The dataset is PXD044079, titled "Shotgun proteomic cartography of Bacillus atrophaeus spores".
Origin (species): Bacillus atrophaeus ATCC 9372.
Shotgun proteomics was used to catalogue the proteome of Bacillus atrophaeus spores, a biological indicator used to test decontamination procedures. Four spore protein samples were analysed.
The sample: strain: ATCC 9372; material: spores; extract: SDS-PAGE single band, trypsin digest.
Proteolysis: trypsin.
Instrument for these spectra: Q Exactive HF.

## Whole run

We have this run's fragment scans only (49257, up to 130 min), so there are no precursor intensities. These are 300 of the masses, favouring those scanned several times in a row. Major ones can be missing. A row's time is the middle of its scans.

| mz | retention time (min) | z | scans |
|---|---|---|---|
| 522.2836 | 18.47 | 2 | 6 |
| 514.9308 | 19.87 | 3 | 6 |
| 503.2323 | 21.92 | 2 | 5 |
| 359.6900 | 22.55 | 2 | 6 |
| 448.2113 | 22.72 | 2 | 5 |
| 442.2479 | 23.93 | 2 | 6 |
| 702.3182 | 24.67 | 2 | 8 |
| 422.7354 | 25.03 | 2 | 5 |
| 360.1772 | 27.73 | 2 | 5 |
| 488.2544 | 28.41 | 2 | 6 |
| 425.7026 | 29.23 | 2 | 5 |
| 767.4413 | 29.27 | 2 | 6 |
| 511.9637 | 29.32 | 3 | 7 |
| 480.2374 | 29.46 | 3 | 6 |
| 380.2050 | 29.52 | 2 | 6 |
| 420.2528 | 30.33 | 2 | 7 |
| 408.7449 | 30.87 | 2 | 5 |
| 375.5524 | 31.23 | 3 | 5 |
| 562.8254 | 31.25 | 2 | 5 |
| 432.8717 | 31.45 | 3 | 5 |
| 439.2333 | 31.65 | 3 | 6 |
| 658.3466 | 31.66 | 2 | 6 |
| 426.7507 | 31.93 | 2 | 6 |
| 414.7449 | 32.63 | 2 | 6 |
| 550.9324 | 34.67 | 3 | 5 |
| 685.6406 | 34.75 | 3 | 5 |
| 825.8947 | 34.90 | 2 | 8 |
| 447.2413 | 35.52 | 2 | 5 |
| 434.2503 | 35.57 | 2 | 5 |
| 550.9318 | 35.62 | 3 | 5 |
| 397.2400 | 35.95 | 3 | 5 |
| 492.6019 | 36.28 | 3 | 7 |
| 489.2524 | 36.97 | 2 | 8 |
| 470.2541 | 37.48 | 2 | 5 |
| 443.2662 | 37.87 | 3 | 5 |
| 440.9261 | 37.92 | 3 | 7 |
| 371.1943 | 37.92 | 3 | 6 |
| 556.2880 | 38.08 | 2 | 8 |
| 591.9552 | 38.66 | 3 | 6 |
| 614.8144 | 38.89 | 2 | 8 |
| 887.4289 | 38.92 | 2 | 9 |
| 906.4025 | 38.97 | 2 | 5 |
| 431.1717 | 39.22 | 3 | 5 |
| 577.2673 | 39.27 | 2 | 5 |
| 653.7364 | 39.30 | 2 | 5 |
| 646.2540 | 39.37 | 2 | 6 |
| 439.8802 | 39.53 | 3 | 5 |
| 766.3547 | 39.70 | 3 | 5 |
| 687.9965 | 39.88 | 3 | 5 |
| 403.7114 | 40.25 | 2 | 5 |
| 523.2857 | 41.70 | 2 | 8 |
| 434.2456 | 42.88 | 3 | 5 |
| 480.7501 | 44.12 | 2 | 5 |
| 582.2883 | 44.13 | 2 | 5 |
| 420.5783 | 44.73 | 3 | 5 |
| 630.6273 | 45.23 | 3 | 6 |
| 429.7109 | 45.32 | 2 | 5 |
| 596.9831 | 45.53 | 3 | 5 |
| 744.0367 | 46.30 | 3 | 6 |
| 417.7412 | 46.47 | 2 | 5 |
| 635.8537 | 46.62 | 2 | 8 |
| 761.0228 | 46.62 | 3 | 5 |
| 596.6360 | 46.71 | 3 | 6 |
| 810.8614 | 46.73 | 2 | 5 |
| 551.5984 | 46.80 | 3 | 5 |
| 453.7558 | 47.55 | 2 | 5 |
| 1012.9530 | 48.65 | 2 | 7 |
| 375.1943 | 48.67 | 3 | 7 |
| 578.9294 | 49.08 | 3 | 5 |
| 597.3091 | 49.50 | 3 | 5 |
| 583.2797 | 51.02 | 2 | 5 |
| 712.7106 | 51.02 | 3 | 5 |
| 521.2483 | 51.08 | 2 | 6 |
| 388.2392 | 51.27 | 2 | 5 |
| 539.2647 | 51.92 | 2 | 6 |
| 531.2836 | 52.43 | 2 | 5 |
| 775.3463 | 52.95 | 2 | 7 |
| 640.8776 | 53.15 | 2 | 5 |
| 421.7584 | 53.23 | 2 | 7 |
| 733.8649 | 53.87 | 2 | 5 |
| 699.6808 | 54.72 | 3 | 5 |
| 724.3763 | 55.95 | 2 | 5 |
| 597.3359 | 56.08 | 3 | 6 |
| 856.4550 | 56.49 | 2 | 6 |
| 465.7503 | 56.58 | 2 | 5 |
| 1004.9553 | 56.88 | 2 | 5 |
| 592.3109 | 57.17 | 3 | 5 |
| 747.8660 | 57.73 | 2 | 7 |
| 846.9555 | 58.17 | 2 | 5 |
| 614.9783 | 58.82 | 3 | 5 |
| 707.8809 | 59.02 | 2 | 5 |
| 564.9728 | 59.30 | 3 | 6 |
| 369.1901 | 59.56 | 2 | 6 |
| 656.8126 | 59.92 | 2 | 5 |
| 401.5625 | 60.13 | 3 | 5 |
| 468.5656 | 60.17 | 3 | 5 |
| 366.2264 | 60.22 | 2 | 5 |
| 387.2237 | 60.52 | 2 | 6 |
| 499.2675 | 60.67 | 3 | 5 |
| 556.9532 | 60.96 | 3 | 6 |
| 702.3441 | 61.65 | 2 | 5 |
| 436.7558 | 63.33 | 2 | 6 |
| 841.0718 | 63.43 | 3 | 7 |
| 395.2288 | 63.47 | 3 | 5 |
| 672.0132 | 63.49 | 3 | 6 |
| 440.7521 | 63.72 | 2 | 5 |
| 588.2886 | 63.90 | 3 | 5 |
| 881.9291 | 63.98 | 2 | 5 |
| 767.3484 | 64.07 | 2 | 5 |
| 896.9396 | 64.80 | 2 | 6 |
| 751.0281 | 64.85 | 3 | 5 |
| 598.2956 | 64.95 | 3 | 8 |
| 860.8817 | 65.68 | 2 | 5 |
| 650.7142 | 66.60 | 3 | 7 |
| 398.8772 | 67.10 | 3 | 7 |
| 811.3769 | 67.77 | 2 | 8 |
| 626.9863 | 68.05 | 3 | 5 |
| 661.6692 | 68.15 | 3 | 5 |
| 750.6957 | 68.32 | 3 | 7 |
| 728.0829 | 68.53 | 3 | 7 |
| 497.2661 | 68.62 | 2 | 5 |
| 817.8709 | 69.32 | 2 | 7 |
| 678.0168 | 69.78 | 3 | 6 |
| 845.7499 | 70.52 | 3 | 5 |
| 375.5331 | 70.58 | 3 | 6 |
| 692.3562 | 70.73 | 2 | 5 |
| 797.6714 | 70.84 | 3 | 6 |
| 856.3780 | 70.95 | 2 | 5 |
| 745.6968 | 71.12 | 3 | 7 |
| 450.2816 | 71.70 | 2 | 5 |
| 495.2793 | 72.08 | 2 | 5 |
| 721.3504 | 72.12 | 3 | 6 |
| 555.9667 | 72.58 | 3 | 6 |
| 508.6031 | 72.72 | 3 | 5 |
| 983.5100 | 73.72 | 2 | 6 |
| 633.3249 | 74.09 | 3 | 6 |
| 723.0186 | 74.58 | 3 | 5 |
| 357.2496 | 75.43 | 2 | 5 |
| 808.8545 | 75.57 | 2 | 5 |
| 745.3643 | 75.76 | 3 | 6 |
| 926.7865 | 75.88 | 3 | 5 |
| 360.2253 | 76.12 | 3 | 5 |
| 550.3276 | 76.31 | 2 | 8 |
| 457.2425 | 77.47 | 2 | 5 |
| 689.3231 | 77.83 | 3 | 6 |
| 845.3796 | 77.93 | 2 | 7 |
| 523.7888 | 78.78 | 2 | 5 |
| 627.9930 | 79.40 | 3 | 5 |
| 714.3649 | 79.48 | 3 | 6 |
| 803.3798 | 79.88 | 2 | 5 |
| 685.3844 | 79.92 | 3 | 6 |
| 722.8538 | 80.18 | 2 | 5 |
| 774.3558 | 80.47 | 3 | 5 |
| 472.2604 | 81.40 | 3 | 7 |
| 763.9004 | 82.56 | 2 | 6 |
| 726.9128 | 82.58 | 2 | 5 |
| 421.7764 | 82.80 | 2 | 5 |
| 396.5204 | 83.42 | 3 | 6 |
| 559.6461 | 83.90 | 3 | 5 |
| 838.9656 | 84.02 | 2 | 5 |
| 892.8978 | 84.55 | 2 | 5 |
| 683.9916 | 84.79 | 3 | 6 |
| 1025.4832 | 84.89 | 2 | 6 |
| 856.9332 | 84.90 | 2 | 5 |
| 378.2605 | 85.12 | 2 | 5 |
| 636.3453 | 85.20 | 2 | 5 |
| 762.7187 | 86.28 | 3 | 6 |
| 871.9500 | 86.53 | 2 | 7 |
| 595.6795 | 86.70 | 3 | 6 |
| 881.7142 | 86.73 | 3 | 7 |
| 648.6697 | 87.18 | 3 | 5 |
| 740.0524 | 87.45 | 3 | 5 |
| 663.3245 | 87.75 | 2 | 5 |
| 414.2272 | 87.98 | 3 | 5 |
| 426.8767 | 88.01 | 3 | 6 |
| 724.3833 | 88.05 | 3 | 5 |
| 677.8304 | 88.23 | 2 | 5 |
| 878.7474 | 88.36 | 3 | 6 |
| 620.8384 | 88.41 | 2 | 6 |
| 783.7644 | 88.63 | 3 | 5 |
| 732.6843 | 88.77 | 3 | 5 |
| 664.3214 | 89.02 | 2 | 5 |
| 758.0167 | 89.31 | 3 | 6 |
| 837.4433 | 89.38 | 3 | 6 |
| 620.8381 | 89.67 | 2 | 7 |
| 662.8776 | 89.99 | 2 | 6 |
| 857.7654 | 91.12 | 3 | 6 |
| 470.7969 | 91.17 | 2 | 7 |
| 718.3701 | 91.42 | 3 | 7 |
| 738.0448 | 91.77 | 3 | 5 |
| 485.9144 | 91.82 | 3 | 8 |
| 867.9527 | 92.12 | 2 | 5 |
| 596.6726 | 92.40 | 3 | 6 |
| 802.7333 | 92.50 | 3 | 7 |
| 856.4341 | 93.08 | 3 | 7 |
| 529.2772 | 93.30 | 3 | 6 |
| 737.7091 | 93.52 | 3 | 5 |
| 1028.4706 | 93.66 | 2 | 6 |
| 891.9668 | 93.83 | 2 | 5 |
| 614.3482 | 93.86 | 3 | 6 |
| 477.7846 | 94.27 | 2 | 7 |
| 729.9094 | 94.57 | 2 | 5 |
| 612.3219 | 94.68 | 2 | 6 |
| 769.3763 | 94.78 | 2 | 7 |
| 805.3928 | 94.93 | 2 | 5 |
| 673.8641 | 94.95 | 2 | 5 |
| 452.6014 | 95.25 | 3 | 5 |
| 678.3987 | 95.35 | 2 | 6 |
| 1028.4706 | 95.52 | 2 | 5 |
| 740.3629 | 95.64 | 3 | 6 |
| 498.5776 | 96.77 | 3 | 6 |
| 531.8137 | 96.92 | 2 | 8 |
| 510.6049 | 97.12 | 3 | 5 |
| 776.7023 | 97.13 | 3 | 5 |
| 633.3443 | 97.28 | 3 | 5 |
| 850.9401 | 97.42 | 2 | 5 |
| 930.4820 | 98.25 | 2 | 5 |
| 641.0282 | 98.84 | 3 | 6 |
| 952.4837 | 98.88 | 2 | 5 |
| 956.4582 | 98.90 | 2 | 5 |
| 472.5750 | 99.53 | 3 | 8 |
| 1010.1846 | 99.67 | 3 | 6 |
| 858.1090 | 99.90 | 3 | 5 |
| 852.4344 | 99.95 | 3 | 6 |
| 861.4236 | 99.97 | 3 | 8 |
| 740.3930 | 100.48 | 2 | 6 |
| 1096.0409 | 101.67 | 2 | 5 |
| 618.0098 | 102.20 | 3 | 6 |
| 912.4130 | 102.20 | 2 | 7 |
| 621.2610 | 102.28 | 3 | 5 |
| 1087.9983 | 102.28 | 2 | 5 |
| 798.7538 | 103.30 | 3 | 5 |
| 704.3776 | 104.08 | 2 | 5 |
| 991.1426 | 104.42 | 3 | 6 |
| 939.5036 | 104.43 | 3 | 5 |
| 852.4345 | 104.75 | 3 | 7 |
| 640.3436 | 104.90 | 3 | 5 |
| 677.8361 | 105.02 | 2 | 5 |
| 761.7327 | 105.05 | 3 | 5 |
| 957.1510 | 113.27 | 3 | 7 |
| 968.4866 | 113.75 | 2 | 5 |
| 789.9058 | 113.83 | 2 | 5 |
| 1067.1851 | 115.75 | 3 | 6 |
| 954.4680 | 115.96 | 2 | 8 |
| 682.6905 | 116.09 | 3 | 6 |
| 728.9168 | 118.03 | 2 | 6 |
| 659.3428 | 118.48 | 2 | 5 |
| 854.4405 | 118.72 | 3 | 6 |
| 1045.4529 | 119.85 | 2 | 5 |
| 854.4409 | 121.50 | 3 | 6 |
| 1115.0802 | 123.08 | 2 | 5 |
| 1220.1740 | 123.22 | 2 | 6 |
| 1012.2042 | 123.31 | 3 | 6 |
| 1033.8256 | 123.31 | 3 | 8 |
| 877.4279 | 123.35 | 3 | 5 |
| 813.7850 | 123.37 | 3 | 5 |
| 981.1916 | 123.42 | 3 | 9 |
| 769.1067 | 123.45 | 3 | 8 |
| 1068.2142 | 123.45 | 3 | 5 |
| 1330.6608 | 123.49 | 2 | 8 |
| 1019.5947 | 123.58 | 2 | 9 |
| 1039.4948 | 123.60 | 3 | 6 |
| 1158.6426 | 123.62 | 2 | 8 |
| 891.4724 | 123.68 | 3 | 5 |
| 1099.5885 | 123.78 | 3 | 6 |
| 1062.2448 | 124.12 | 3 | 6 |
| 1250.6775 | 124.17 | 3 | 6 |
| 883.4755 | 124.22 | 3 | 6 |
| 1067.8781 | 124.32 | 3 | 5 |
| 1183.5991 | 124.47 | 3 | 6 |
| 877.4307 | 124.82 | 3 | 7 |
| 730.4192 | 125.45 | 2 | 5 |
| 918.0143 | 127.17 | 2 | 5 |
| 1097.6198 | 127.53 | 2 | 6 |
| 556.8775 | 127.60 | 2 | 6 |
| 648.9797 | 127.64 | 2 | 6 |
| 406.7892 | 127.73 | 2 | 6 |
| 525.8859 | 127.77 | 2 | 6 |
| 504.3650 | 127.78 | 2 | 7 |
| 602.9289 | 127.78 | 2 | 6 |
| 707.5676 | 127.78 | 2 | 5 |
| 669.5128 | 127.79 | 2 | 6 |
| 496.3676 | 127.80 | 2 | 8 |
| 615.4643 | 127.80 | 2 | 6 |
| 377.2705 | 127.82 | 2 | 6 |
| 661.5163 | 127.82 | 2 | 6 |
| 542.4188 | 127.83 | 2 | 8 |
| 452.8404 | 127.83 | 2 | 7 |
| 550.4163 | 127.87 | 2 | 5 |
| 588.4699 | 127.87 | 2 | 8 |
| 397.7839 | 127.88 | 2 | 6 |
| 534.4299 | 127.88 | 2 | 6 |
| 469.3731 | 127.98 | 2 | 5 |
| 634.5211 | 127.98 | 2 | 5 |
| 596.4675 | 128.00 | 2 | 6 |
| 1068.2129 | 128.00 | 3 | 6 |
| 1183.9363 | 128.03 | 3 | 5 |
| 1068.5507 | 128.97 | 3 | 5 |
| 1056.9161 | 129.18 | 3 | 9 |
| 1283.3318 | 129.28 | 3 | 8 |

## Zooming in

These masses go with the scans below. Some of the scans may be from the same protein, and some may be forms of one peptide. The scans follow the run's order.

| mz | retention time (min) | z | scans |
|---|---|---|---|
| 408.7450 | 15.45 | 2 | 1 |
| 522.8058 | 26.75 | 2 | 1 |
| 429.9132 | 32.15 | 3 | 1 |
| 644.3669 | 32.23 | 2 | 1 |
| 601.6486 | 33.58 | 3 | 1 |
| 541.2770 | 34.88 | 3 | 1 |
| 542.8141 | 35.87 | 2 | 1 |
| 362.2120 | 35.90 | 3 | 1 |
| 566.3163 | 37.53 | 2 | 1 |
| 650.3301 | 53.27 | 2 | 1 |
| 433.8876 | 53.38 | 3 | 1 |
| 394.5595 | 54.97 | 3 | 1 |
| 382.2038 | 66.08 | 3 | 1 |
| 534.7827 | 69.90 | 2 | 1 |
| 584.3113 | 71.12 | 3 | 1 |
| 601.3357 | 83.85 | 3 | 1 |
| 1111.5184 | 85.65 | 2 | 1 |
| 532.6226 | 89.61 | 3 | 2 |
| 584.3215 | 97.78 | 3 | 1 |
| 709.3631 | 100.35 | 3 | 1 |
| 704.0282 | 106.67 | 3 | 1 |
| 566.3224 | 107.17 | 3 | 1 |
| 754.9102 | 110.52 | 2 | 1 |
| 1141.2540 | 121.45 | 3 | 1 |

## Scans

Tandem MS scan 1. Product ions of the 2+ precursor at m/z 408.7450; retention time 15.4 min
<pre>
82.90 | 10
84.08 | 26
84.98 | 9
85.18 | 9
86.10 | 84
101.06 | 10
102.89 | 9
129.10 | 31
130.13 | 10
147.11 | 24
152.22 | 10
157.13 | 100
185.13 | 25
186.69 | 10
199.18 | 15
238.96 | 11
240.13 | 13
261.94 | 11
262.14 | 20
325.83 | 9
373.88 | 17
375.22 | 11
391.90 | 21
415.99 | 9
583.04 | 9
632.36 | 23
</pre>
Assignments: y1 +K at 147.11 | y2 +D at 262.14 | y3 +I at 375.22 | y5 +EK at 632.36 | b2 +AI at 185.13 | y1-H2O at 129.10 | a2 at 157.13 | imm(K-NH3) at 84.08 | imm(L/I) at 86.10
Rank 1: AIEKIDK, probability 0.60
From: Transcription-repair-coupling factor (mfd, A0ABN3ZH94), if the peptide is right

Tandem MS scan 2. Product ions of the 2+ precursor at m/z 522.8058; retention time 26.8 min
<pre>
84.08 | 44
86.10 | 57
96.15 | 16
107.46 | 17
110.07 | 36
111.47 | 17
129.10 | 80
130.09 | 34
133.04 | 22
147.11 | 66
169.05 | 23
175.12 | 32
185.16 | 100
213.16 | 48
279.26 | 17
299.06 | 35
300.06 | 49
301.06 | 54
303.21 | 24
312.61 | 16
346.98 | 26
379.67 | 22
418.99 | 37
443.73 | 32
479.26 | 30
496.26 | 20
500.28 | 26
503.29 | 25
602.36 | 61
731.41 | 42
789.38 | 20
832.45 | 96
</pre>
Assignments: y1 +R at 175.12 | y2 +K at 303.21 | y4 +AE at 503.29 | y5 +V at 602.36 | y6 +E at 731.41 | y7 +T at 832.45 | b2 +VL at 213.16 | a2 at 185.16 | imm(K-NH3) at 84.08 | imm(L/I) at 86.10
Rank 1: VLTEVAEKR, probability 0.99
From: Transcription-repair-coupling factor (mfd, A0ABN3ZH94)

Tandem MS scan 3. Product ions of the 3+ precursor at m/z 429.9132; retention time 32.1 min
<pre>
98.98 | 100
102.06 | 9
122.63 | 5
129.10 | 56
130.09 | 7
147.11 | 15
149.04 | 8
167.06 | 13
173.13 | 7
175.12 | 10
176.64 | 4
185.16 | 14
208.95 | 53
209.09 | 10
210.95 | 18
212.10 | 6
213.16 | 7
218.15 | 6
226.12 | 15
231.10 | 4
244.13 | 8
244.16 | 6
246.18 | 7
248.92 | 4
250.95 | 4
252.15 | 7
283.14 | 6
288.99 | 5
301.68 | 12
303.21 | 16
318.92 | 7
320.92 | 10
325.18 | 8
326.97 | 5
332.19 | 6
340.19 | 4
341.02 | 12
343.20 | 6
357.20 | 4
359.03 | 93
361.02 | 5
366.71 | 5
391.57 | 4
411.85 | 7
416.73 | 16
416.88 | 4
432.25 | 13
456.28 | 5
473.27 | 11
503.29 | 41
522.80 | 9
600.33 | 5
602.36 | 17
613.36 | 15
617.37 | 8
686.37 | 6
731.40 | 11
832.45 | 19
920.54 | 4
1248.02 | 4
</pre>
Against scan 2, this peptide measures about 243.12 Da heavier. Shared peaks include that scan's y1, y2, y4, y5, y6 and y7. Shifted by that mass: that scan's b2 to 456.28 (b4 here).
Assignments: y1 +R at 175.12 | y2 +K at 303.21 | y3 +E at 432.25 | y4 +A at 503.29 | y4^2+ at 252.15 | y5 +V at 602.36 | y5^2+ at 301.68 | y6 +E at 731.40 | y7 +T at 832.45 | y7^2+ at 416.73 | y8^2+ +L at 473.27 | y9^2+ +V at 522.80 | y10^3+ +K at 391.57 | b2 +DK at 244.13 | b3 +V at 343.20 | b4 +L at 456.28 | b6 +TE at 686.37 | y6-H2O^2+ at 357.20 | b2-H2O at 226.12 | b3-H2O at 325.18 | imm(E) at 102.06
Rank 1: DKVLTEVAEKR, probability 0.99
From: Transcription-repair-coupling factor (mfd, A0ABN3ZH94)

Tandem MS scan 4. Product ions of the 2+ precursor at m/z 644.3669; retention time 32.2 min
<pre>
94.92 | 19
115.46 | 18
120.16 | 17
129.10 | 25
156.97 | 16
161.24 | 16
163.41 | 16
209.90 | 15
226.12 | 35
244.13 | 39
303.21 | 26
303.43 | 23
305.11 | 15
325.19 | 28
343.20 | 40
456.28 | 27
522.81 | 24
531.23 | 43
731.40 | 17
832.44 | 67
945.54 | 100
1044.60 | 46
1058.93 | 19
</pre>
The same neutral mass as scan 3, in a different charge state and at about the same time. The peaks in common include that scan's b2, b3, b4, y2, y6, y7 and y9^2+.
Assignments: y2 +KR at 303.21 | y6 at 731.40 | y7 +T at 832.44 | y8 +L at 945.54 | y9 +V at 1044.60 | y9^2+ at 522.81 | b2 +DK at 244.13 | b3 +V at 343.20 | b4 +L at 456.28 | b2-H2O at 226.12 | b3-H2O at 325.19
Rank 1: DKVLTEVAEKR, probability 0.99
From: Transcription-repair-coupling factor (mfd, A0ABN3ZH94)

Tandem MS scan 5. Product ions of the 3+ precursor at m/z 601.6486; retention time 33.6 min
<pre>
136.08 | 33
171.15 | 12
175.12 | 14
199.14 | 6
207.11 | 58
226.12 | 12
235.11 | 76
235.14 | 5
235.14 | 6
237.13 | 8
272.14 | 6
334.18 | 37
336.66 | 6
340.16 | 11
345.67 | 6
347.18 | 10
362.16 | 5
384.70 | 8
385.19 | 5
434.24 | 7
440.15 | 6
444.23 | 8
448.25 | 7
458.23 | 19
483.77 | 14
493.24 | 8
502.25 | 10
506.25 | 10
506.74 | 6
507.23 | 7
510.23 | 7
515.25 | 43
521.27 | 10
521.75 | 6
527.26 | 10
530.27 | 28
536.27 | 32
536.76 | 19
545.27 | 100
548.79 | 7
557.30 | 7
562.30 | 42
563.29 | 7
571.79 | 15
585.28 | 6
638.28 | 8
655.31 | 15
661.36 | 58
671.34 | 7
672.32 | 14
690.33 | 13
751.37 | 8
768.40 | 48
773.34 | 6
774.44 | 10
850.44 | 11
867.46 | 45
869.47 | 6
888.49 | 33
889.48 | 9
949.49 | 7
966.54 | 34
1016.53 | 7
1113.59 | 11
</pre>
Assignments: y1 +R at 175.12 | y4 +VSS at 448.25 | y5 +N at 562.30 | y6 +V at 661.36 | y7 +I at 774.44 | y8 +N at 888.49 | y9 +Q at 1016.53 | y10 +P at 1113.59 | y10^2+ at 557.30 | b2 +HV at 237.13 | b4 +QH at 502.25 | b6 +TS at 690.33 | b6^2+ at 345.67 | b8^2+ +PQ at 458.23 | b9^2+ +N at 515.25 | b10^2+ +I at 571.79 | y5-NH3 at 545.27 | y10-NH3^2+ at 548.79 | b3-H2O at 347.18 | b5-H2O at 585.28 | b6-H2O at 672.32 | b6-H2O^2+ at 336.66 | b7-H2O^2+ at 385.19 | b9-H2O^2+ at 506.25 | b9-NH3^2+ at 506.74 | internal PQ at 226.12 | internal PQN at 340.16
Rank 1: HVQHTSPQNIVNVSSR, probability 0.99
From: Transcription-repair-coupling factor (mfd, A0ABN3ZH94)
Another precursor seems to contribute: AYVVLQNHEK (2+, m/z 600.82): b2 at 235.11 | b3 at 334.18 | y4 at 527.26 | y5 at 655.31 | y6 at 768.40 | y7 at 867.46 | y8 at 966.54

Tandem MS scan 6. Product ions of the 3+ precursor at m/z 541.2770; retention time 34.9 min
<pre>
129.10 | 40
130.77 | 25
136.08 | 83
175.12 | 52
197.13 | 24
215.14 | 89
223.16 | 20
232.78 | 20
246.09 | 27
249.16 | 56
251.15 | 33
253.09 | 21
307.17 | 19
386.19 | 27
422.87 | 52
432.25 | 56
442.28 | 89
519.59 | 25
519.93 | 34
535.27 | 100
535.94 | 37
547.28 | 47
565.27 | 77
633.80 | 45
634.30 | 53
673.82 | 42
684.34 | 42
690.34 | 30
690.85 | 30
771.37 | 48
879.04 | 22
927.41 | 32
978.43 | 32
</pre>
Assignments: y1 +R at 175.12 | y3 +KE at 432.25 | y4 +D at 547.28 | y5 +H at 684.34 | y6 +S at 771.37 | y6^2+ at 386.19 | y9^2+ +MNI at 565.27 | y10^2+ +H at 633.80 | y10^3+ at 422.87 | y11^2+ +L at 690.34 | a2 at 215.14 | precursor-H2O^3+ at 535.27 | internal MN at 246.09 | internal LH at 251.15 | internal HD at 253.09 | y10^2+ 13C at 634.30 | y11^2+ 13C at 690.85
Rank 1: EILHMNISHDKER, probability 0.99
From: Transcription-repair-coupling factor (mfd, A0ABN3ZH94)

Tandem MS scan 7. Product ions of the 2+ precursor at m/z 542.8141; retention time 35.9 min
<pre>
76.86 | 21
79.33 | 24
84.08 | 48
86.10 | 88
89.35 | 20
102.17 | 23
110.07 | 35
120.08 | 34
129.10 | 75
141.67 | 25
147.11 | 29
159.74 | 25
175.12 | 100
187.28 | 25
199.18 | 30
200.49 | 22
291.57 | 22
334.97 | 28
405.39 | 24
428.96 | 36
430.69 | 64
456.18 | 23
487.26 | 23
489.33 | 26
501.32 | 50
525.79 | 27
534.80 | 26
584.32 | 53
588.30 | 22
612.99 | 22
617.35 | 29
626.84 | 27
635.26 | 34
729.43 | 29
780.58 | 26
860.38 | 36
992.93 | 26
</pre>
Assignments: y1 +R at 175.12 | y4 +VIN at 501.32 | y6 +LD at 729.43 | b5 at 584.32 | imm(L/I) at 86.10
Rank 1: AQRLDVINR, probability 0.90
From: Transcription-repair-coupling factor (mfd, A0ABN3ZH94)

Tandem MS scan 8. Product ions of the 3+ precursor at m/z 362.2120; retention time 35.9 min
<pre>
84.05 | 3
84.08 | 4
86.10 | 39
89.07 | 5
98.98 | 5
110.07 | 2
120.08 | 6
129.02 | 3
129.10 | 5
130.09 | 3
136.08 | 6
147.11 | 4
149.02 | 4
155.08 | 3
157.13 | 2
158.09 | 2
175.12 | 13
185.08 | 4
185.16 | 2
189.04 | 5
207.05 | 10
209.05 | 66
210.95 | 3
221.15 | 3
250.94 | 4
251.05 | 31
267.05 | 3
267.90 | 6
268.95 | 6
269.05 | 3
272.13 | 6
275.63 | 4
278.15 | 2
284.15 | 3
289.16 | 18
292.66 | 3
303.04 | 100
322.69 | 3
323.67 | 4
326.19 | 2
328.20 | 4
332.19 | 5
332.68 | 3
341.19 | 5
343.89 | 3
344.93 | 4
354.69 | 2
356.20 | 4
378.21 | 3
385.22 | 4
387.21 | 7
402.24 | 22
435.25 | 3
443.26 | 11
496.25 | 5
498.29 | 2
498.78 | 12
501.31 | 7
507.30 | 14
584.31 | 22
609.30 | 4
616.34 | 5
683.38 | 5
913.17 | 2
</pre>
Same neutral mass as scan 7, at another charge and at about the same time. Shared peaks include that scan's b5, y1 and y4.
Assignments: y1 +R at 175.12 | y2 +N at 289.16 | y3 +I at 402.24 | y4 +V at 501.31 | y5 +D at 616.34 | y7^2+ +RL at 443.26 | y8^2+ +Q at 507.30 | b3 +AQR at 356.20 | b5 +LD at 584.31 | b5^2+ at 292.66 | b6 +V at 683.38 | y1-NH3 at 158.09 | y2-NH3 at 272.13 | y3-NH3 at 385.22 | y8-H2O^2+ at 498.29 | y8-NH3^2+ at 498.78 | b5-NH3^2+ at 284.15 | imm(Q-NH3) at 84.05 | imm(L/I) at 86.10
Rank 1: AQRLDVINR, probability 0.99
From: Transcription-repair-coupling factor (mfd, A0ABN3ZH94)

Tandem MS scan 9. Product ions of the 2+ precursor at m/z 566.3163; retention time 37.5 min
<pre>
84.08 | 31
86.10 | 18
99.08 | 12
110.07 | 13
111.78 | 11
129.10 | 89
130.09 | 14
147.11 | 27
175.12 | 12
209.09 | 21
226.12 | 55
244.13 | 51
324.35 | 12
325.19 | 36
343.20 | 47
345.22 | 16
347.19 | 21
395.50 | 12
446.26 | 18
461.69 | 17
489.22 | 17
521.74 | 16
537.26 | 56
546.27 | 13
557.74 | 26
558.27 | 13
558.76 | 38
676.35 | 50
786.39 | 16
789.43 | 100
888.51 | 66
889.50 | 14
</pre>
Relative to scan 3, this peptide measures about 156.10 Da lighter. The peaks in common include scan 3's b2 and b3. Moved by the same mass: scan 3's y2 to 147.11 (y1 here), y4 to 347.19 (y3 here), y5 to 446.26 (y4 here), y7 to 676.35 (y6 here).
Assignments: y1 +K at 147.11 | y3 +AE at 347.19 | y4 +V at 446.26 | y6 +TE at 676.35 | y7 +L at 789.43 | y8 +V at 888.51 | b2 +DK at 244.13 | b3 +V at 343.20 | y1-H2O at 129.10 | y1-NH3 at 130.09 | y5-NH3 at 558.27 | b2-H2O at 226.12 | b3-H2O at 325.19 | imm(K-NH3) at 84.08 | imm(L/I) at 86.10
Rank 1: DKVLTEVAEK, probability 0.99
From: Transcription-repair-coupling factor (mfd, A0ABN3ZH94)

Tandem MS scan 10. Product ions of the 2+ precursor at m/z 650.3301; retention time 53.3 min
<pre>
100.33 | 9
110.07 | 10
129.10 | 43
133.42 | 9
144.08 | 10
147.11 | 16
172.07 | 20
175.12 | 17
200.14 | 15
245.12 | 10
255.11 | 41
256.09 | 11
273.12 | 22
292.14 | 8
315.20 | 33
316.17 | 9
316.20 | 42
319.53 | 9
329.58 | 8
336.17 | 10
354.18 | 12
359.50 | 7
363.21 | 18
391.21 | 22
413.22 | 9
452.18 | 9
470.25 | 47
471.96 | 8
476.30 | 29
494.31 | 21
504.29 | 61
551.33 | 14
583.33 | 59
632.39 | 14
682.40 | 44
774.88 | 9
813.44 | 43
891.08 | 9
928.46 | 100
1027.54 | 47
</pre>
Assignments: y1 +R at 175.12 | y3 +TH at 413.22 | y4 +G at 470.25 | y5 +I at 583.33 | y6 +V at 682.40 | y7 +M at 813.44 | y8 +D at 928.46 | y9 +V at 1027.54 | b2 +NG at 172.07 | b3 +T at 273.12 | b3-H2O at 255.11 | b3-NH3 at 256.09 | b4-H2O at 354.18 | a2 at 144.08 | a3 at 245.12 | imm(H) at 110.07
Rank 1: NGTVDMVIGTHR, probability 0.99
From: Transcription-repair-coupling factor (mfd, A0ABN3ZH94)

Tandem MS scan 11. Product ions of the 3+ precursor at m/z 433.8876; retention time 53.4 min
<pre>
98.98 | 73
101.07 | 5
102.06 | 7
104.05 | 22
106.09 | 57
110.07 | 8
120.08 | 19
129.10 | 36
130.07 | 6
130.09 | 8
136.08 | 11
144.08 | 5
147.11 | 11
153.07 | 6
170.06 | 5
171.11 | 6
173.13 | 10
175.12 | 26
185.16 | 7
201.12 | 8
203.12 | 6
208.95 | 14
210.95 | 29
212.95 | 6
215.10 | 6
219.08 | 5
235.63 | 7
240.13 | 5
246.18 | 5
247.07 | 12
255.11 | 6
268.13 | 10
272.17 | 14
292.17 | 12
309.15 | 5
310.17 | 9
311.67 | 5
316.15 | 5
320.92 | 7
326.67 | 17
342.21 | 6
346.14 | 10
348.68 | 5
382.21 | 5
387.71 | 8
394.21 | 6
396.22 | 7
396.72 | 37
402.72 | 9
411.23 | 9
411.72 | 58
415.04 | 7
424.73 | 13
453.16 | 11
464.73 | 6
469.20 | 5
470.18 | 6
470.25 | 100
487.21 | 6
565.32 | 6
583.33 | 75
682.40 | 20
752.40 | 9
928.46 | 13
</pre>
The same neutral mass as scan 10, at another charge and at about the same time. Shared peaks include scan 10's y1, y4, y5, y6 and y8.
Assignments: y1 +R at 175.12 | y4 +GTH at 470.25 | y4^2+ at 235.63 | y5 +I at 583.33 | y5^2+ at 292.17 | y6 +V at 682.40 | y8 +DM at 928.46 | y8^2+ at 464.73 | b5 at 487.21 | y5-H2O at 565.32 | b3-H2O at 255.11 | b5-H2O at 469.20 | a2 at 144.08 | internal TVD at 316.15 | internal VDM at 346.14 | imm(M) at 104.05 | imm(H) at 110.07
Rank 1: NGTVDMVIGTHR, probability 0.99
From: Transcription-repair-coupling factor (mfd, A0ABN3ZH94)

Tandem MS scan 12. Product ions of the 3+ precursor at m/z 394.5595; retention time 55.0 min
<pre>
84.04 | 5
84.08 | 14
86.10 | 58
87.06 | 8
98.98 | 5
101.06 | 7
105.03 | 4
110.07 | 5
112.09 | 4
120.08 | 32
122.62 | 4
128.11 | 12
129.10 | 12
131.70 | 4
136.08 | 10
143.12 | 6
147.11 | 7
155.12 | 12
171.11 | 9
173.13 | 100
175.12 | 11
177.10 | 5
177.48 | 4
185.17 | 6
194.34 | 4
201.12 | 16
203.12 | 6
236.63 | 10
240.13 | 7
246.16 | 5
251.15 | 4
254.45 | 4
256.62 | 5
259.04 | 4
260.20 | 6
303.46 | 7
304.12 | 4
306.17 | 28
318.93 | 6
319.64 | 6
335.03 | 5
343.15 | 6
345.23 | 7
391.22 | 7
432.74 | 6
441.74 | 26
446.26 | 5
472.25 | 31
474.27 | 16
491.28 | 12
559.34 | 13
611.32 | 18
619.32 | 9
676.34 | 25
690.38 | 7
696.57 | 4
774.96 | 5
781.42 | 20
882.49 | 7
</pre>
Assignments: y1 +R at 175.12 | y3 +GL at 345.23 | y4 +E at 474.27 | y5 +H at 611.32 | y5^2+ at 306.17 | y7 +GL at 781.42 | y7^2+ at 391.22 | y8 +T at 882.49 | y8^2+ at 441.74 | y9^2+ +V at 491.28 | b2 +SI at 201.12 | y8-H2O^2+ at 432.74 | b7-H2O at 690.38 | a2 at 173.13 | internal GL-CO at 143.12 | internal GL at 171.11 | imm(E-H2O) at 84.04 | imm(L/I) at 86.10 | imm(H) at 110.07 | imm(R-NH3) at 112.09
Rank 1: SIVTGLHEGLR, probability 0.99
From: Transcription-repair-coupling factor (mfd, A0ABN3ZH94)

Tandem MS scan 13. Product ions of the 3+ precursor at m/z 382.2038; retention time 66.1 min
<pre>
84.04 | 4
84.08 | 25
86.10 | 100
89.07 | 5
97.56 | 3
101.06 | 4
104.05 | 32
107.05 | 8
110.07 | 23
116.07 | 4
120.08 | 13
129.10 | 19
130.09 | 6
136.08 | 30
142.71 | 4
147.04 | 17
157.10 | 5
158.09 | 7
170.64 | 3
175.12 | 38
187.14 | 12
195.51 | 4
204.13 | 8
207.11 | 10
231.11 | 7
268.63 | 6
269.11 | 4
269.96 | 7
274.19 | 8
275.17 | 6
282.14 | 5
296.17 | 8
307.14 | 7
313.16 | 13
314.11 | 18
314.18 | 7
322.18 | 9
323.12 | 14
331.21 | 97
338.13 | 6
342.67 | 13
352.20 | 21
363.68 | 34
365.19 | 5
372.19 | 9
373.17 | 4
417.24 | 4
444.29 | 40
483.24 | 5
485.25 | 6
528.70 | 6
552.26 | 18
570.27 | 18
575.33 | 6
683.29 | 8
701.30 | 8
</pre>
Assignments: y1 +R at 175.12 | y2 +V at 274.19 | y3 +G at 331.21 | y4 +L at 444.29 | y5 +M at 575.33 | b3 +TLH at 352.20 | b4 +M at 483.24 | b5 +S at 570.27 | b6 +M at 701.30 | y1-NH3 at 158.09 | y3-NH3 at 314.18 | b5-H2O at 552.26 | b6-H2O at 683.29 | a2 at 187.14 | internal GV-CO at 129.10 | internal GV at 157.10 | internal HM at 269.11 | imm(L/I) at 86.10 | imm(M) at 104.05 | imm(H) at 110.07
Rank 1: TLHMSMLGVR, probability 0.99
From: Transcription-repair-coupling factor (mfd, A0ABN3ZH94)

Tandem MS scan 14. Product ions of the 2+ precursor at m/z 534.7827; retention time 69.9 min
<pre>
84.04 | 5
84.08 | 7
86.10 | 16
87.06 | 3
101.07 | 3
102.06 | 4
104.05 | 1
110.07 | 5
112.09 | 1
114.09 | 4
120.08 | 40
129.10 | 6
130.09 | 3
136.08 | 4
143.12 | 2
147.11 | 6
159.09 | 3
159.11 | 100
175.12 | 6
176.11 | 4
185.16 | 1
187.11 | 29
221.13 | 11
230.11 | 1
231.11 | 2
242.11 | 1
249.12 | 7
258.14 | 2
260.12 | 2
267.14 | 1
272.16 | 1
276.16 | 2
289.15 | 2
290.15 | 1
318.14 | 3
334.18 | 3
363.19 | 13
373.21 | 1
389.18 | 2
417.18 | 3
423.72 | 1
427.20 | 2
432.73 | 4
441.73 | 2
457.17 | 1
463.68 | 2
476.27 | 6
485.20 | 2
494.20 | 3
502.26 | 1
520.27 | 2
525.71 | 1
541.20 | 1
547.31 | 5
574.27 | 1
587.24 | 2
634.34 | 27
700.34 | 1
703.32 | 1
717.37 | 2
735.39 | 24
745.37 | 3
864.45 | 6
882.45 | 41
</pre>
Assignments: y1 +K at 147.11 | y2 +E at 276.16 | y3 +S at 363.19 | y4 +L at 476.27 | y5 +A at 547.31 | y6 +S at 634.34 | y7 +T at 735.39 | y8 +F at 882.45 | y8^2+ at 441.73 | b2 +SV at 187.11 | b3 +F at 334.18 | y1-H2O at 129.10 | y1-NH3 at 130.09 | y2-H2O at 258.14 | y7-H2O at 717.37 | y8-H2O at 864.45 | y8-H2O^2+ at 432.73 | a2 at 159.11 | internal FT-CO at 221.13 | internal FT-H2O at 231.11 | internal TSA-H2O at 242.11 | internal FT at 249.12 | internal TSA at 260.12 | internal SAL at 272.16 | internal TSAL at 373.21 | imm(E-H2O) at 84.04 | imm(K-NH3) at 84.08 | imm(L/I) at 86.10 | imm(E) at 102.06 | imm(F) at 120.08
Rank 1: SVFTSALSEK, probability 0.99
From: Transcription-repair-coupling factor (mfd, A0ABN3ZH94)

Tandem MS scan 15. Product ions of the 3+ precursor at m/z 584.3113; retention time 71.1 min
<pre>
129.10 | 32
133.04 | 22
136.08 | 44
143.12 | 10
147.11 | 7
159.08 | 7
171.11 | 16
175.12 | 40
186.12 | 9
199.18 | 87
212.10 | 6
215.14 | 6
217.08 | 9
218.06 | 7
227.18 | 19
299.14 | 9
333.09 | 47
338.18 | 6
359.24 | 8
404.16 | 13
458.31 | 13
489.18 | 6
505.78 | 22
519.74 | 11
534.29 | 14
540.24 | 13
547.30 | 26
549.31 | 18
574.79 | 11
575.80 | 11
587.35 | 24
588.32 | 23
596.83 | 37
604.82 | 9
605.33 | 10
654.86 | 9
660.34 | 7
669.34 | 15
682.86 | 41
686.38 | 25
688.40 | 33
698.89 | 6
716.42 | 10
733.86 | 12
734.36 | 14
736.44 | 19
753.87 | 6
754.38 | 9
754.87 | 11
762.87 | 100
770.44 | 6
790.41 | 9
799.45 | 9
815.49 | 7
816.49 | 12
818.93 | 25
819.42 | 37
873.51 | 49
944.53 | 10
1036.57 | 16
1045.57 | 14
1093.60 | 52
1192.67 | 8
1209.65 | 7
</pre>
Assignments: y1 +R at 175.12 | y3 +AI at 359.24 | y4 +V at 458.31 | y5 +E at 587.35 | y6 +T at 688.40 | y7 +K at 816.49 | y8 +G at 873.51 | y9 +Y at 1036.57 | y10 +G at 1093.60 | y10^2+ at 547.30 | y11 +V at 1192.67 | y11^2+ at 596.83 | y13^2+ +GD at 682.86 | y14^2+ +C[Carbamidomethyl] at 762.87 | y15^2+ +L at 819.42 | b2 +LL at 227.18 | y11-NH3^2+ at 588.32 | y14-H2O^2+ at 753.87 | a2 at 199.18 | internal VA-CO at 143.12 | internal VA at 171.11 | internal GK at 186.12 | internal C[Carbamidomethyl]G at 218.06 | internal C[Carbamidomethyl]GD at 333.09 | imm(C(cam)) at 133.04 | imm(Y) at 136.08
Rank 1: LLC[Carbamidomethyl]GDVGYGKTEVAIR, probability 0.99
From: Transcription-repair-coupling factor (mfd, A0ABN3ZH94)

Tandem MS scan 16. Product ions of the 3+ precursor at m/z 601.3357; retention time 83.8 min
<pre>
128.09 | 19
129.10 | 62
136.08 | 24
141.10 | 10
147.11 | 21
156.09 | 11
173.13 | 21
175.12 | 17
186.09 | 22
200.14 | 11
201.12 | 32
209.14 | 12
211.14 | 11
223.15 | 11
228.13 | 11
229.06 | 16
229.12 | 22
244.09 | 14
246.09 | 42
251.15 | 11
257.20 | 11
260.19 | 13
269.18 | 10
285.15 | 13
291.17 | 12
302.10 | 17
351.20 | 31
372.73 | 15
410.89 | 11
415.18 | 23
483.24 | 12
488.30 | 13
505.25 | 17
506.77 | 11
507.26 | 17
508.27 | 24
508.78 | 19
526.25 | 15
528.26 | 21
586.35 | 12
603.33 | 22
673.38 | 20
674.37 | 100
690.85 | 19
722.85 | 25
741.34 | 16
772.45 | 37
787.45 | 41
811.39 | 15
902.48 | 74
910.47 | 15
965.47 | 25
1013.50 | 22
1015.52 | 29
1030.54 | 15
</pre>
Assignments: y1 +K at 147.11 | y2 +I at 260.19 | y4 +DL at 488.30 | y5 +D at 603.33 | y6 +A at 674.37 | y7 +I at 787.45 | y8 +D at 902.48 | y9 +Q at 1030.54 | b2 +KK at 257.20 | b2^2+ at 129.10 | b5 +VET at 586.35 | b6 +S at 673.38 | b7 +V at 772.45 | b9 +QD at 1015.52 | b9^2+ at 508.27 | y9-NH3 at 1013.50 | y9-H2O^2+ at 506.77 | y9-NH3^2+ at 507.26 | internal VQ-CO at 200.14 | internal VE-CO at 201.12 | internal VQ at 228.13 | internal VE at 229.12 | internal QD at 244.09 | internal ADD at 302.10 | internal DIAD at 415.18
Rank 1: KKVETSVQDIADDLIK, probability 0.99
From: Transcription-repair-coupling factor (mfd, A0ABN3ZH94)

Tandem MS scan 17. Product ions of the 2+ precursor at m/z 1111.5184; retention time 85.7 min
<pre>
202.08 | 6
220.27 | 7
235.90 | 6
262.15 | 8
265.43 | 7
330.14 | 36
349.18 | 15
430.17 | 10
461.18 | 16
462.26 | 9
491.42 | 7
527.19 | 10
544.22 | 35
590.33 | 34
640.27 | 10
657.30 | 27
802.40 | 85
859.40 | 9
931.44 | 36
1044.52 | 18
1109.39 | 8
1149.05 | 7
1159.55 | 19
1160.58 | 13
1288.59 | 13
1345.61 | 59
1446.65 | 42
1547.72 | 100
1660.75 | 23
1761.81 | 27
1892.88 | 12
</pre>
Assignments: y2 +SR at 262.15 | y3 +S at 349.18 | y4 +L at 462.26 | y5 +Q at 590.33 | y7 +PD at 802.40 | y8 +E at 931.44 | y9 +I at 1044.52 | y10 +D at 1159.55 | y11 +E at 1288.59 | y12 +G at 1345.61 | y13 +T at 1446.65 | y14 +T at 1547.72 | y17 +MTI at 1892.88 | b2 +NS at 202.08 | b3 +Q at 330.14 | b4 +M at 461.18 | b5-H2O at 544.22 | b6-H2O at 657.30 | b8-H2O at 859.40
Rank 1: NSQMTITTGEDIEPDQLSSR, probability 0.99
From: Transcription-repair-coupling factor (mfd, A0ABN3ZH94)

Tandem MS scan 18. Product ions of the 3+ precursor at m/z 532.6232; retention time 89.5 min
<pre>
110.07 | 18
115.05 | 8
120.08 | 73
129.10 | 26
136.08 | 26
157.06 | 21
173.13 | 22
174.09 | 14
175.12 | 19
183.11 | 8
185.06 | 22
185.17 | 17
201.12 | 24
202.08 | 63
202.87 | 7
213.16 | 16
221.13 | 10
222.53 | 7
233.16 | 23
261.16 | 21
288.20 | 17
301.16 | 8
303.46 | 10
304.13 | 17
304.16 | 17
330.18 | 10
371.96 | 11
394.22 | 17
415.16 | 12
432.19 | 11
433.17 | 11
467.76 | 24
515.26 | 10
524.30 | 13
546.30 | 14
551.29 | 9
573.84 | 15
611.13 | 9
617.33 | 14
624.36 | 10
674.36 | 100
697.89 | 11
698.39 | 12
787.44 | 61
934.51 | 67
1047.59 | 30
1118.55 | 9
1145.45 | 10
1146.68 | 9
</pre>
Assignments: y1 +R at 175.12 | y2 +E at 304.16 | y4 +NK at 546.30 | y5 +A at 617.33 | y6 +G at 674.36 | y7 +L at 787.44 | y7^2+ at 394.22 | y8 +F at 934.51 | y8^2+ at 467.76 | y9 +I at 1047.59 | y9^2+ at 524.30 | y10 +V at 1146.68 | y10^2+ at 573.84 | y11^2+ +T at 624.36 | y12^2+ +F at 697.89 | b2 +SN at 202.08 | b2-NH3 at 185.06 | b4-H2O at 432.19 | b4-NH3 at 433.17 | a2 at 174.09 | internal TV-CO at 173.13 | internal TV-H2O at 183.11 | internal VI-CO at 185.17 | internal TV at 201.12 | internal VI at 213.16 | internal IF-CO at 233.16 | internal IF at 261.16 | imm(F) at 120.08 | y12^2+ 13C at 698.39
Rank 1: SNFTVIFLGANKER, probability 0.99
From: Transcription-repair-coupling factor (mfd, A0ABN3ZH94)

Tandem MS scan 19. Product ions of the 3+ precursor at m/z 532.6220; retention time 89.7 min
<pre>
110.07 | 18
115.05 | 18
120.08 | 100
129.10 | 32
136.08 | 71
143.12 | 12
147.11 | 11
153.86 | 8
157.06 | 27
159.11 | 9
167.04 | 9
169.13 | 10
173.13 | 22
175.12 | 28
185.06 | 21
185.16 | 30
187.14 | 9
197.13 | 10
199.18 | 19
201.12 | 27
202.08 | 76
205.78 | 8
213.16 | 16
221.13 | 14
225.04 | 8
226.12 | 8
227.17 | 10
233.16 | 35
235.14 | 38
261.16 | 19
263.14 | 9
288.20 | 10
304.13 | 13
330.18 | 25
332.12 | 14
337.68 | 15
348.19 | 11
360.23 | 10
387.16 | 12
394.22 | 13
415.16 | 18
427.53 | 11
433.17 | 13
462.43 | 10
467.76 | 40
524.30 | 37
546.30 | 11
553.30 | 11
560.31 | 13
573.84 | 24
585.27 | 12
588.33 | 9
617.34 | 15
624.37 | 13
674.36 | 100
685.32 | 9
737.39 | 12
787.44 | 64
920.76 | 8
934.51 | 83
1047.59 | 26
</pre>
Same precursor as scan 18 and at about the same time. Shared peaks include scan 18's y7, y7^2+, y8, y8^2+, y9, y9^2+, y10^2+ and y11^2+.
Assignments: y1 +R at 175.12 | y4 +NKE at 546.30 | y5 +A at 617.34 | y6 +G at 674.36 | y6^2+ at 337.68 | y7 +L at 787.44 | y7^2+ at 394.22 | y8 +F at 934.51 | y8^2+ at 467.76 | y9 +I at 1047.59 | y9^2+ at 524.30 | y10^2+ +V at 573.84 | y11^2+ +T at 624.37 | b2 +SN at 202.08 | b2-NH3 at 185.06 | b3-NH3 at 332.12 | b4-NH3 at 433.17 | internal TV-CO at 173.13 | internal VI-CO at 185.16 | internal TV at 201.12 | internal VI at 213.16 | internal IF-CO at 233.16 | internal IF at 261.16 | internal FTV-H2O at 330.18 | internal FTV at 348.19 | internal VIF at 360.23 | imm(F) at 120.08
Rank 1: SNFTVIFLGANKER, probability 0.99
From: Transcription-repair-coupling factor (mfd, A0ABN3ZH94)

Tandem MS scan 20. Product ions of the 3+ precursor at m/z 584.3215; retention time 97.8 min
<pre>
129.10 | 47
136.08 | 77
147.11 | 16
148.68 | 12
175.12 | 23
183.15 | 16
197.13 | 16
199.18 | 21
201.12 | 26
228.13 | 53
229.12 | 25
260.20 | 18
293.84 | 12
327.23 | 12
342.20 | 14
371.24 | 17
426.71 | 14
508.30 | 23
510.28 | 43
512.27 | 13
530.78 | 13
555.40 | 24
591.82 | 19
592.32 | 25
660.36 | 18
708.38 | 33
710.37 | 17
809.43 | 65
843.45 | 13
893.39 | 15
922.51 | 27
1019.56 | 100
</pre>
Assignments: y1 +R at 175.12 | y3 +PV at 371.24 | y4 +H at 508.30 | y6 +AE at 708.38 | y7 +T at 809.43 | y8 +L at 922.51 | y9 +P at 1019.56 | y9^2+ at 510.28 | y10^2+ +Y at 591.82 | b3 +GGI at 228.13 | internal PV at 197.13 | internal ID-CO at 201.12 | internal ID at 229.12 | internal IID at 342.20 | internal PLTAE at 512.27 | imm(Y) at 136.08 | y10^2+ 13C at 592.32
Rank 1: GGIIDIYPLTAEHPVR, probability 0.99
From: Transcription-repair-coupling factor (mfd, A0ABN3ZH94)

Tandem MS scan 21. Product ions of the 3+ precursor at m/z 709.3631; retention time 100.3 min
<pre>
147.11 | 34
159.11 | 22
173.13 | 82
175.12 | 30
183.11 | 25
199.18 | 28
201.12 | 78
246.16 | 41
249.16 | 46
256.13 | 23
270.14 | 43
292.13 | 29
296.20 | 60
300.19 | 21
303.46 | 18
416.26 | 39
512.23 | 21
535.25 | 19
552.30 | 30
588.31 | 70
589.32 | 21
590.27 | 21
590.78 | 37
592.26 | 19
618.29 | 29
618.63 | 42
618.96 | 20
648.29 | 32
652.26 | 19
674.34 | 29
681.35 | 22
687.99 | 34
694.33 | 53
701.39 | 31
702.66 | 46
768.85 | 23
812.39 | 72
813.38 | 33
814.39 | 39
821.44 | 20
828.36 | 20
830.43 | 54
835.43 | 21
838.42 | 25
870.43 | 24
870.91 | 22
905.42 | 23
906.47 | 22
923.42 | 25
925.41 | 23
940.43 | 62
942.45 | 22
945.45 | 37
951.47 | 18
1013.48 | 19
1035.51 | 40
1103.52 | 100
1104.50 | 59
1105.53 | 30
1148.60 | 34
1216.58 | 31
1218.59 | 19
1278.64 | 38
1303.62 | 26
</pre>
Assignments: y1 +K at 147.11 | y7 at 835.43 | y8 +A at 906.47 | y9 +E at 1035.51 | y10 +I at 1148.60 | y15^2+ at 870.43 | b2 +LS at 201.12 | b2-H2O at 183.11 | b3-H2O at 270.14 | a2 at 173.13
Rank 1: LSSVLADYEIEAAM[Oxidation]IDNKK, probability 0.90
From: Transcription-repair-coupling factor (mfd, A0ABN3ZH94)

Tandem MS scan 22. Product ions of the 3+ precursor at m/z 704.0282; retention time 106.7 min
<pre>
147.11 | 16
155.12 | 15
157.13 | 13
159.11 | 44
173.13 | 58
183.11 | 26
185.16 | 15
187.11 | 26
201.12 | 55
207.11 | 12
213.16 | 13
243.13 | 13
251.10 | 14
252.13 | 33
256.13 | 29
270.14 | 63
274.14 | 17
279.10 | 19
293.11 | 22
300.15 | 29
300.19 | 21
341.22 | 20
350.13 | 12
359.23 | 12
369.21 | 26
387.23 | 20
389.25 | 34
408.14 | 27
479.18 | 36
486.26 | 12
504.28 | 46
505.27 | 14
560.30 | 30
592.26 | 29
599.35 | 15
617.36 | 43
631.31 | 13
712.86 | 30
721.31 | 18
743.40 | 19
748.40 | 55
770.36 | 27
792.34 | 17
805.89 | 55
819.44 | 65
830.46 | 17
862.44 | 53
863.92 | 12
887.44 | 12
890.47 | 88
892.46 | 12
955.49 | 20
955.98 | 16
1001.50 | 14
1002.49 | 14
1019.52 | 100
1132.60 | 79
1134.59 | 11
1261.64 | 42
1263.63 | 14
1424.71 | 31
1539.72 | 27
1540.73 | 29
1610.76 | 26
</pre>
Against scan 21, this peptide measures about 16.00 Da lighter. The peaks in common include scan 21's b2 and y1. Moved by the same mass, divided by the ion's charge: that scan's y7 to 819.44, y8 to 890.47, y9 to 1019.52, y10 to 1132.60, y15^2+ to 862.44.
Assignments: y1 +K at 147.11 | y3 +NK at 389.25 | y4 +D at 504.28 | y5 +I at 617.36 | y6 +M at 748.40 | y7 +A at 819.44 | y8 +A at 890.47 | y9 +E at 1019.52 | y10 +I at 1132.60 | y11 +E at 1261.64 | y12 +Y at 1424.71 | y12^2+ at 712.86 | y13 +D at 1539.72 | y13^2+ at 770.36 | y14 +A at 1610.76 | y14^2+ at 805.89 | y15^2+ +L at 862.44 | y17^2+ +SV at 955.49 | b2 +LS at 201.12 | b4 +SV at 387.23 | y4-H2O at 486.26 | y5-H2O at 599.35 | y9-H2O at 1001.50 | y9-NH3 at 1002.49 | b2-H2O at 183.11 | b3-H2O at 270.14 | b4-H2O at 369.21 | a2 at 173.13 | a4 at 359.23 | internal SV-CO at 159.11 | internal VL-CO at 185.16 | internal SV at 187.11 | internal VL at 213.16 | internal EI at 243.13 | internal DY-CO at 251.10 | internal SSV-H2O at 256.13 | internal SSV at 274.14 | internal DY at 279.10 | internal YE at 293.11 | internal LAD at 300.15 | internal SVL at 300.19 | internal ADY at 350.13 | internal DYE at 408.14 | internal ADYE at 479.18 | y13 13C at 1540.73
Rank 1: LSSVLADYEIEAAMIDNKK, probability 0.99
From: Transcription-repair-coupling factor (mfd, A0ABN3ZH94)

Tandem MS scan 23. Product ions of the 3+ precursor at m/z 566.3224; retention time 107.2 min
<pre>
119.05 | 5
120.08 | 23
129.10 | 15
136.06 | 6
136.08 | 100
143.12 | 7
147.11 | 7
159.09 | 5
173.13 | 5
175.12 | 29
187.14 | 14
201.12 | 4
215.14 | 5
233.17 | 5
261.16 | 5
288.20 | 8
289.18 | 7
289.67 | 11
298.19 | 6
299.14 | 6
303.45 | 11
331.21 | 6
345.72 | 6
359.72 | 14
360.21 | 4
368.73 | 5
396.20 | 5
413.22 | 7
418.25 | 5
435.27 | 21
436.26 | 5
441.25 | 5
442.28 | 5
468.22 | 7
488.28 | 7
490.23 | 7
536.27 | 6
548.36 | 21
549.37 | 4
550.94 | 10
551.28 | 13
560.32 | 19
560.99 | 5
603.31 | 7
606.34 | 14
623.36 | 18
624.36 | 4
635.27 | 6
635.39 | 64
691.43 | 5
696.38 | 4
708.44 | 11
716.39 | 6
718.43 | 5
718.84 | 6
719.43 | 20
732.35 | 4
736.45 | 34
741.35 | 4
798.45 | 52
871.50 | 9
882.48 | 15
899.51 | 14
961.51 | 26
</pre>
Assignments: y1 +R at 175.12 | y2 +L at 288.20 | y3 +F at 435.27 | y4 +L at 548.36 | y5 +S at 635.39 | y6 +Y at 798.45 | y7 +Y at 961.51 | b3 +QQR at 413.22 | b5 +PI at 623.36 | b6 +L at 736.45 | b6^2+ at 368.73 | b7 +Y at 899.51 | y3-NH3 at 418.25 | b3-NH3 at 396.20 | b5-NH3 at 606.34 | b6-H2O at 718.43 | b6-NH3 at 719.43 | b6-H2O^2+ at 359.72 | b6-NH3^2+ at 360.21 | b7-NH3 at 882.48 | b7-H2O^2+ at 441.25 | b11-H2O^2+ at 696.38 | a6 at 708.44 | precursor-H2O^3+ at 560.32 | internal SL-CO at 173.13 | internal SL at 201.12 | internal LF-CO at 233.17 | internal LF at 261.16 | imm(F) at 120.08 | imm(Y) at 136.08
Rank 1: QQRPILYYSLFLR, probability 0.99
From: Transcription-repair-coupling factor (mfd, A0ABN3ZH94)

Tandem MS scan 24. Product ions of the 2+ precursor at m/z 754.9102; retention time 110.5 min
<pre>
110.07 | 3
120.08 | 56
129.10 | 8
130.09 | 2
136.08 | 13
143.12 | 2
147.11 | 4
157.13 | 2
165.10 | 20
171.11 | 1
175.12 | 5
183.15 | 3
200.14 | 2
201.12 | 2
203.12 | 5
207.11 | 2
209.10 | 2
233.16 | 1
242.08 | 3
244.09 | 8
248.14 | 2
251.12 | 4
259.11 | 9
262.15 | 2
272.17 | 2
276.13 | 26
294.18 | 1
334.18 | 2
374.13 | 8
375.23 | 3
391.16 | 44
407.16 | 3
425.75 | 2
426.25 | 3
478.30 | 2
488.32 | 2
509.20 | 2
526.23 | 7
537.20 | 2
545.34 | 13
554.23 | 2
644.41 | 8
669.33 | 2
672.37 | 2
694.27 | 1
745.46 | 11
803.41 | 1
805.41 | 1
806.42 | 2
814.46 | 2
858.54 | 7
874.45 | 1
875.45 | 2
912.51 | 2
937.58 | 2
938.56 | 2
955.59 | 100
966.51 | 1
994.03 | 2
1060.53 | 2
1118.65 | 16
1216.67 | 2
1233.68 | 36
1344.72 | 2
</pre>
Assignments: y1 +R at 175.12 | y2 +S at 262.15 | y3 +L at 375.23 | y4 +L at 488.32 | y5 +G at 545.34 | y6 +V at 644.41 | y7 +T at 745.46 | y8 +L at 858.54 | y9 +P at 955.59 | y9^2+ at 478.30 | y10 +Y at 1118.65 | y11 +D at 1233.68 | b2 +FQ at 276.13 | b3 +D at 391.16 | b4 +Y at 554.23 | y9-H2O at 937.58 | y9-NH3 at 938.56 | y12-NH3 at 1344.72 | y12-H2O^2+ at 672.37 | b2-NH3 at 259.11 | b3-NH3 at 374.13 | b4-NH3 at 537.20 | a2 at 248.14 | a4 at 526.23 | internal GL-CO at 143.12 | internal GL at 171.11 | internal TV at 201.12 | internal QD at 244.09 | internal QDY at 407.16 | imm(F) at 120.08 | imm(Y) at 136.08
Rank 1: FQDYPLTVGLLSR, probability 0.99
From: Transcription-repair-coupling factor (mfd, A0ABN3ZH94)

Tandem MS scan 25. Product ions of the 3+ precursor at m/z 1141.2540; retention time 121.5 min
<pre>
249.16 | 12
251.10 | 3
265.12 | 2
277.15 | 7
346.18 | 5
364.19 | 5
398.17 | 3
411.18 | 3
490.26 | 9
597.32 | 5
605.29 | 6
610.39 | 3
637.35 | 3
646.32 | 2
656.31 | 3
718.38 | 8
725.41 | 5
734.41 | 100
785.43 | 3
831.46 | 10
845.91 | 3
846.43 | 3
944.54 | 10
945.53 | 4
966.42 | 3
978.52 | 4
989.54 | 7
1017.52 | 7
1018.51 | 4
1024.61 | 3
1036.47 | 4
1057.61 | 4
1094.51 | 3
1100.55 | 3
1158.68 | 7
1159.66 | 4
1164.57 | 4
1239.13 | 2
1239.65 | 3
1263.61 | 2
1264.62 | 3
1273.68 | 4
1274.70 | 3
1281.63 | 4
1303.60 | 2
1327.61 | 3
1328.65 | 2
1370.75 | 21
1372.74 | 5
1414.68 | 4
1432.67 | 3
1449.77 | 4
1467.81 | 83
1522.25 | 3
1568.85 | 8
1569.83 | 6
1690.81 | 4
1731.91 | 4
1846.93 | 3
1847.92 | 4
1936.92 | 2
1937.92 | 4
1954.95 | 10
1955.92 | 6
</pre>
Assignments: y4 at 490.26 | y5 +D at 605.29 | y6 +L at 718.38 | y7 +L at 831.46 | y8 +L at 944.54 | y9 +L at 1057.61 | y10 +T at 1158.68 | y11 +D at 1273.68 | y11^2+ at 637.35 | y12 +P at 1370.75 | y13 +P at 1467.81 | y13^2+ at 734.41 | y14 +T at 1568.85 | y15 +Y at 1731.91 | y16 +D at 1846.93 | b2 +YL at 277.15 | b3 +S at 364.19 | b7 at 966.42 | b8 +K at 1094.51 | b14 at 1690.81 | b14^2+ at 845.91 | b16 +YT at 1954.95 | y13-H2O at 1449.77 | y13-H2O^2+ at 725.41 | b3-H2O at 346.18 | b5-H2O at 656.31 | b16-H2O at 1936.92 | b16-NH3 at 1937.92 | b26-H2O^2+ at 1522.25 | a2 at 249.16 | internal SY at 251.10 | internal YT at 265.12 | internal SYF at 398.17 | internal TPPD at 411.18 | internal PASLLD at 597.32
Rank 1: YLSYFYEKPASLLDYTPPDTLLLLDEVSR, probability 0.99
From: Transcription-repair-coupling factor (mfd, A0ABN3ZH94)

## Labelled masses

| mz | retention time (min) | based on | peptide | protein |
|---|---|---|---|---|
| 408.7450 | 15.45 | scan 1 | AIEKIDK (uncertain) | mfd, if the peptide is right |
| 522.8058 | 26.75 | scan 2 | VLTEVAEKR | mfd |
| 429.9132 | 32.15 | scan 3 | DKVLTEVAEKR | mfd |
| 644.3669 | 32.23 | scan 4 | DKVLTEVAEKR | mfd |
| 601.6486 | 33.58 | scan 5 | HVQHTSPQNIVNVSSR | mfd |
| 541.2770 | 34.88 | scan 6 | EILHMNISHDKER | mfd |
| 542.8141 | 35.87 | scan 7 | AQRLDVINR | mfd |
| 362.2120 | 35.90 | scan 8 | AQRLDVINR | mfd |
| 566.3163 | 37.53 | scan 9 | DKVLTEVAEK | mfd |
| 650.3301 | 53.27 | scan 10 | NGTVDMVIGTHR | mfd |
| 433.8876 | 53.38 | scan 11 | NGTVDMVIGTHR | mfd |
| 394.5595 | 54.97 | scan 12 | SIVTGLHEGLR | mfd |
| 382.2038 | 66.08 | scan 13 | TLHMSMLGVR | mfd |
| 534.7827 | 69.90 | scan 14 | SVFTSALSEK | mfd |
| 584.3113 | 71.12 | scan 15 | LLC[Carbamidomethyl]GDVGYGKTEVAIR | mfd |
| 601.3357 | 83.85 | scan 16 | KKVETSVQDIADDLIK | mfd |
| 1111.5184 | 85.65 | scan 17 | NSQMTITTGEDIEPDQLSSR | mfd |
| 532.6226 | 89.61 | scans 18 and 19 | SNFTVIFLGANKER | mfd |
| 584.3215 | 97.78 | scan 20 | GGIIDIYPLTAEHPVR | mfd |
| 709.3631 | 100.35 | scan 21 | LSSVLADYEIEAAM[Oxidation]IDNKK | mfd |
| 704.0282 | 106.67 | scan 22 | LSSVLADYEIEAAMIDNKK | mfd |
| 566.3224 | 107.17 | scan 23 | QQRPILYYSLFLR | mfd |
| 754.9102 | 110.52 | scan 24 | FQDYPLTVGLLSR | mfd |
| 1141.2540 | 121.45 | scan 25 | YLSYFYEKPASLLDYTPPDTLLLLDEVSR | mfd |

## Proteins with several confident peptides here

- Scans 2, 3, 4, 5, 6, 7, 8, 9, 10, 11, 12, 13, 14, 15, 16, 17, 18, 19, 20, 21, 22, 23, 24 and 25: 19 peptides of Transcription-repair-coupling factor (mfd, A0ABN3ZH94). These scans cover residues 16-26, 39-48, 101-109, 137-156, 178-193, 261-273, 286-314, 356-384, 406-419, 423-441, 578-593, 648-663, 696-708, 724-735, 785-794 and 942-952 of its 1177 residues. Scan 1 may belong here too.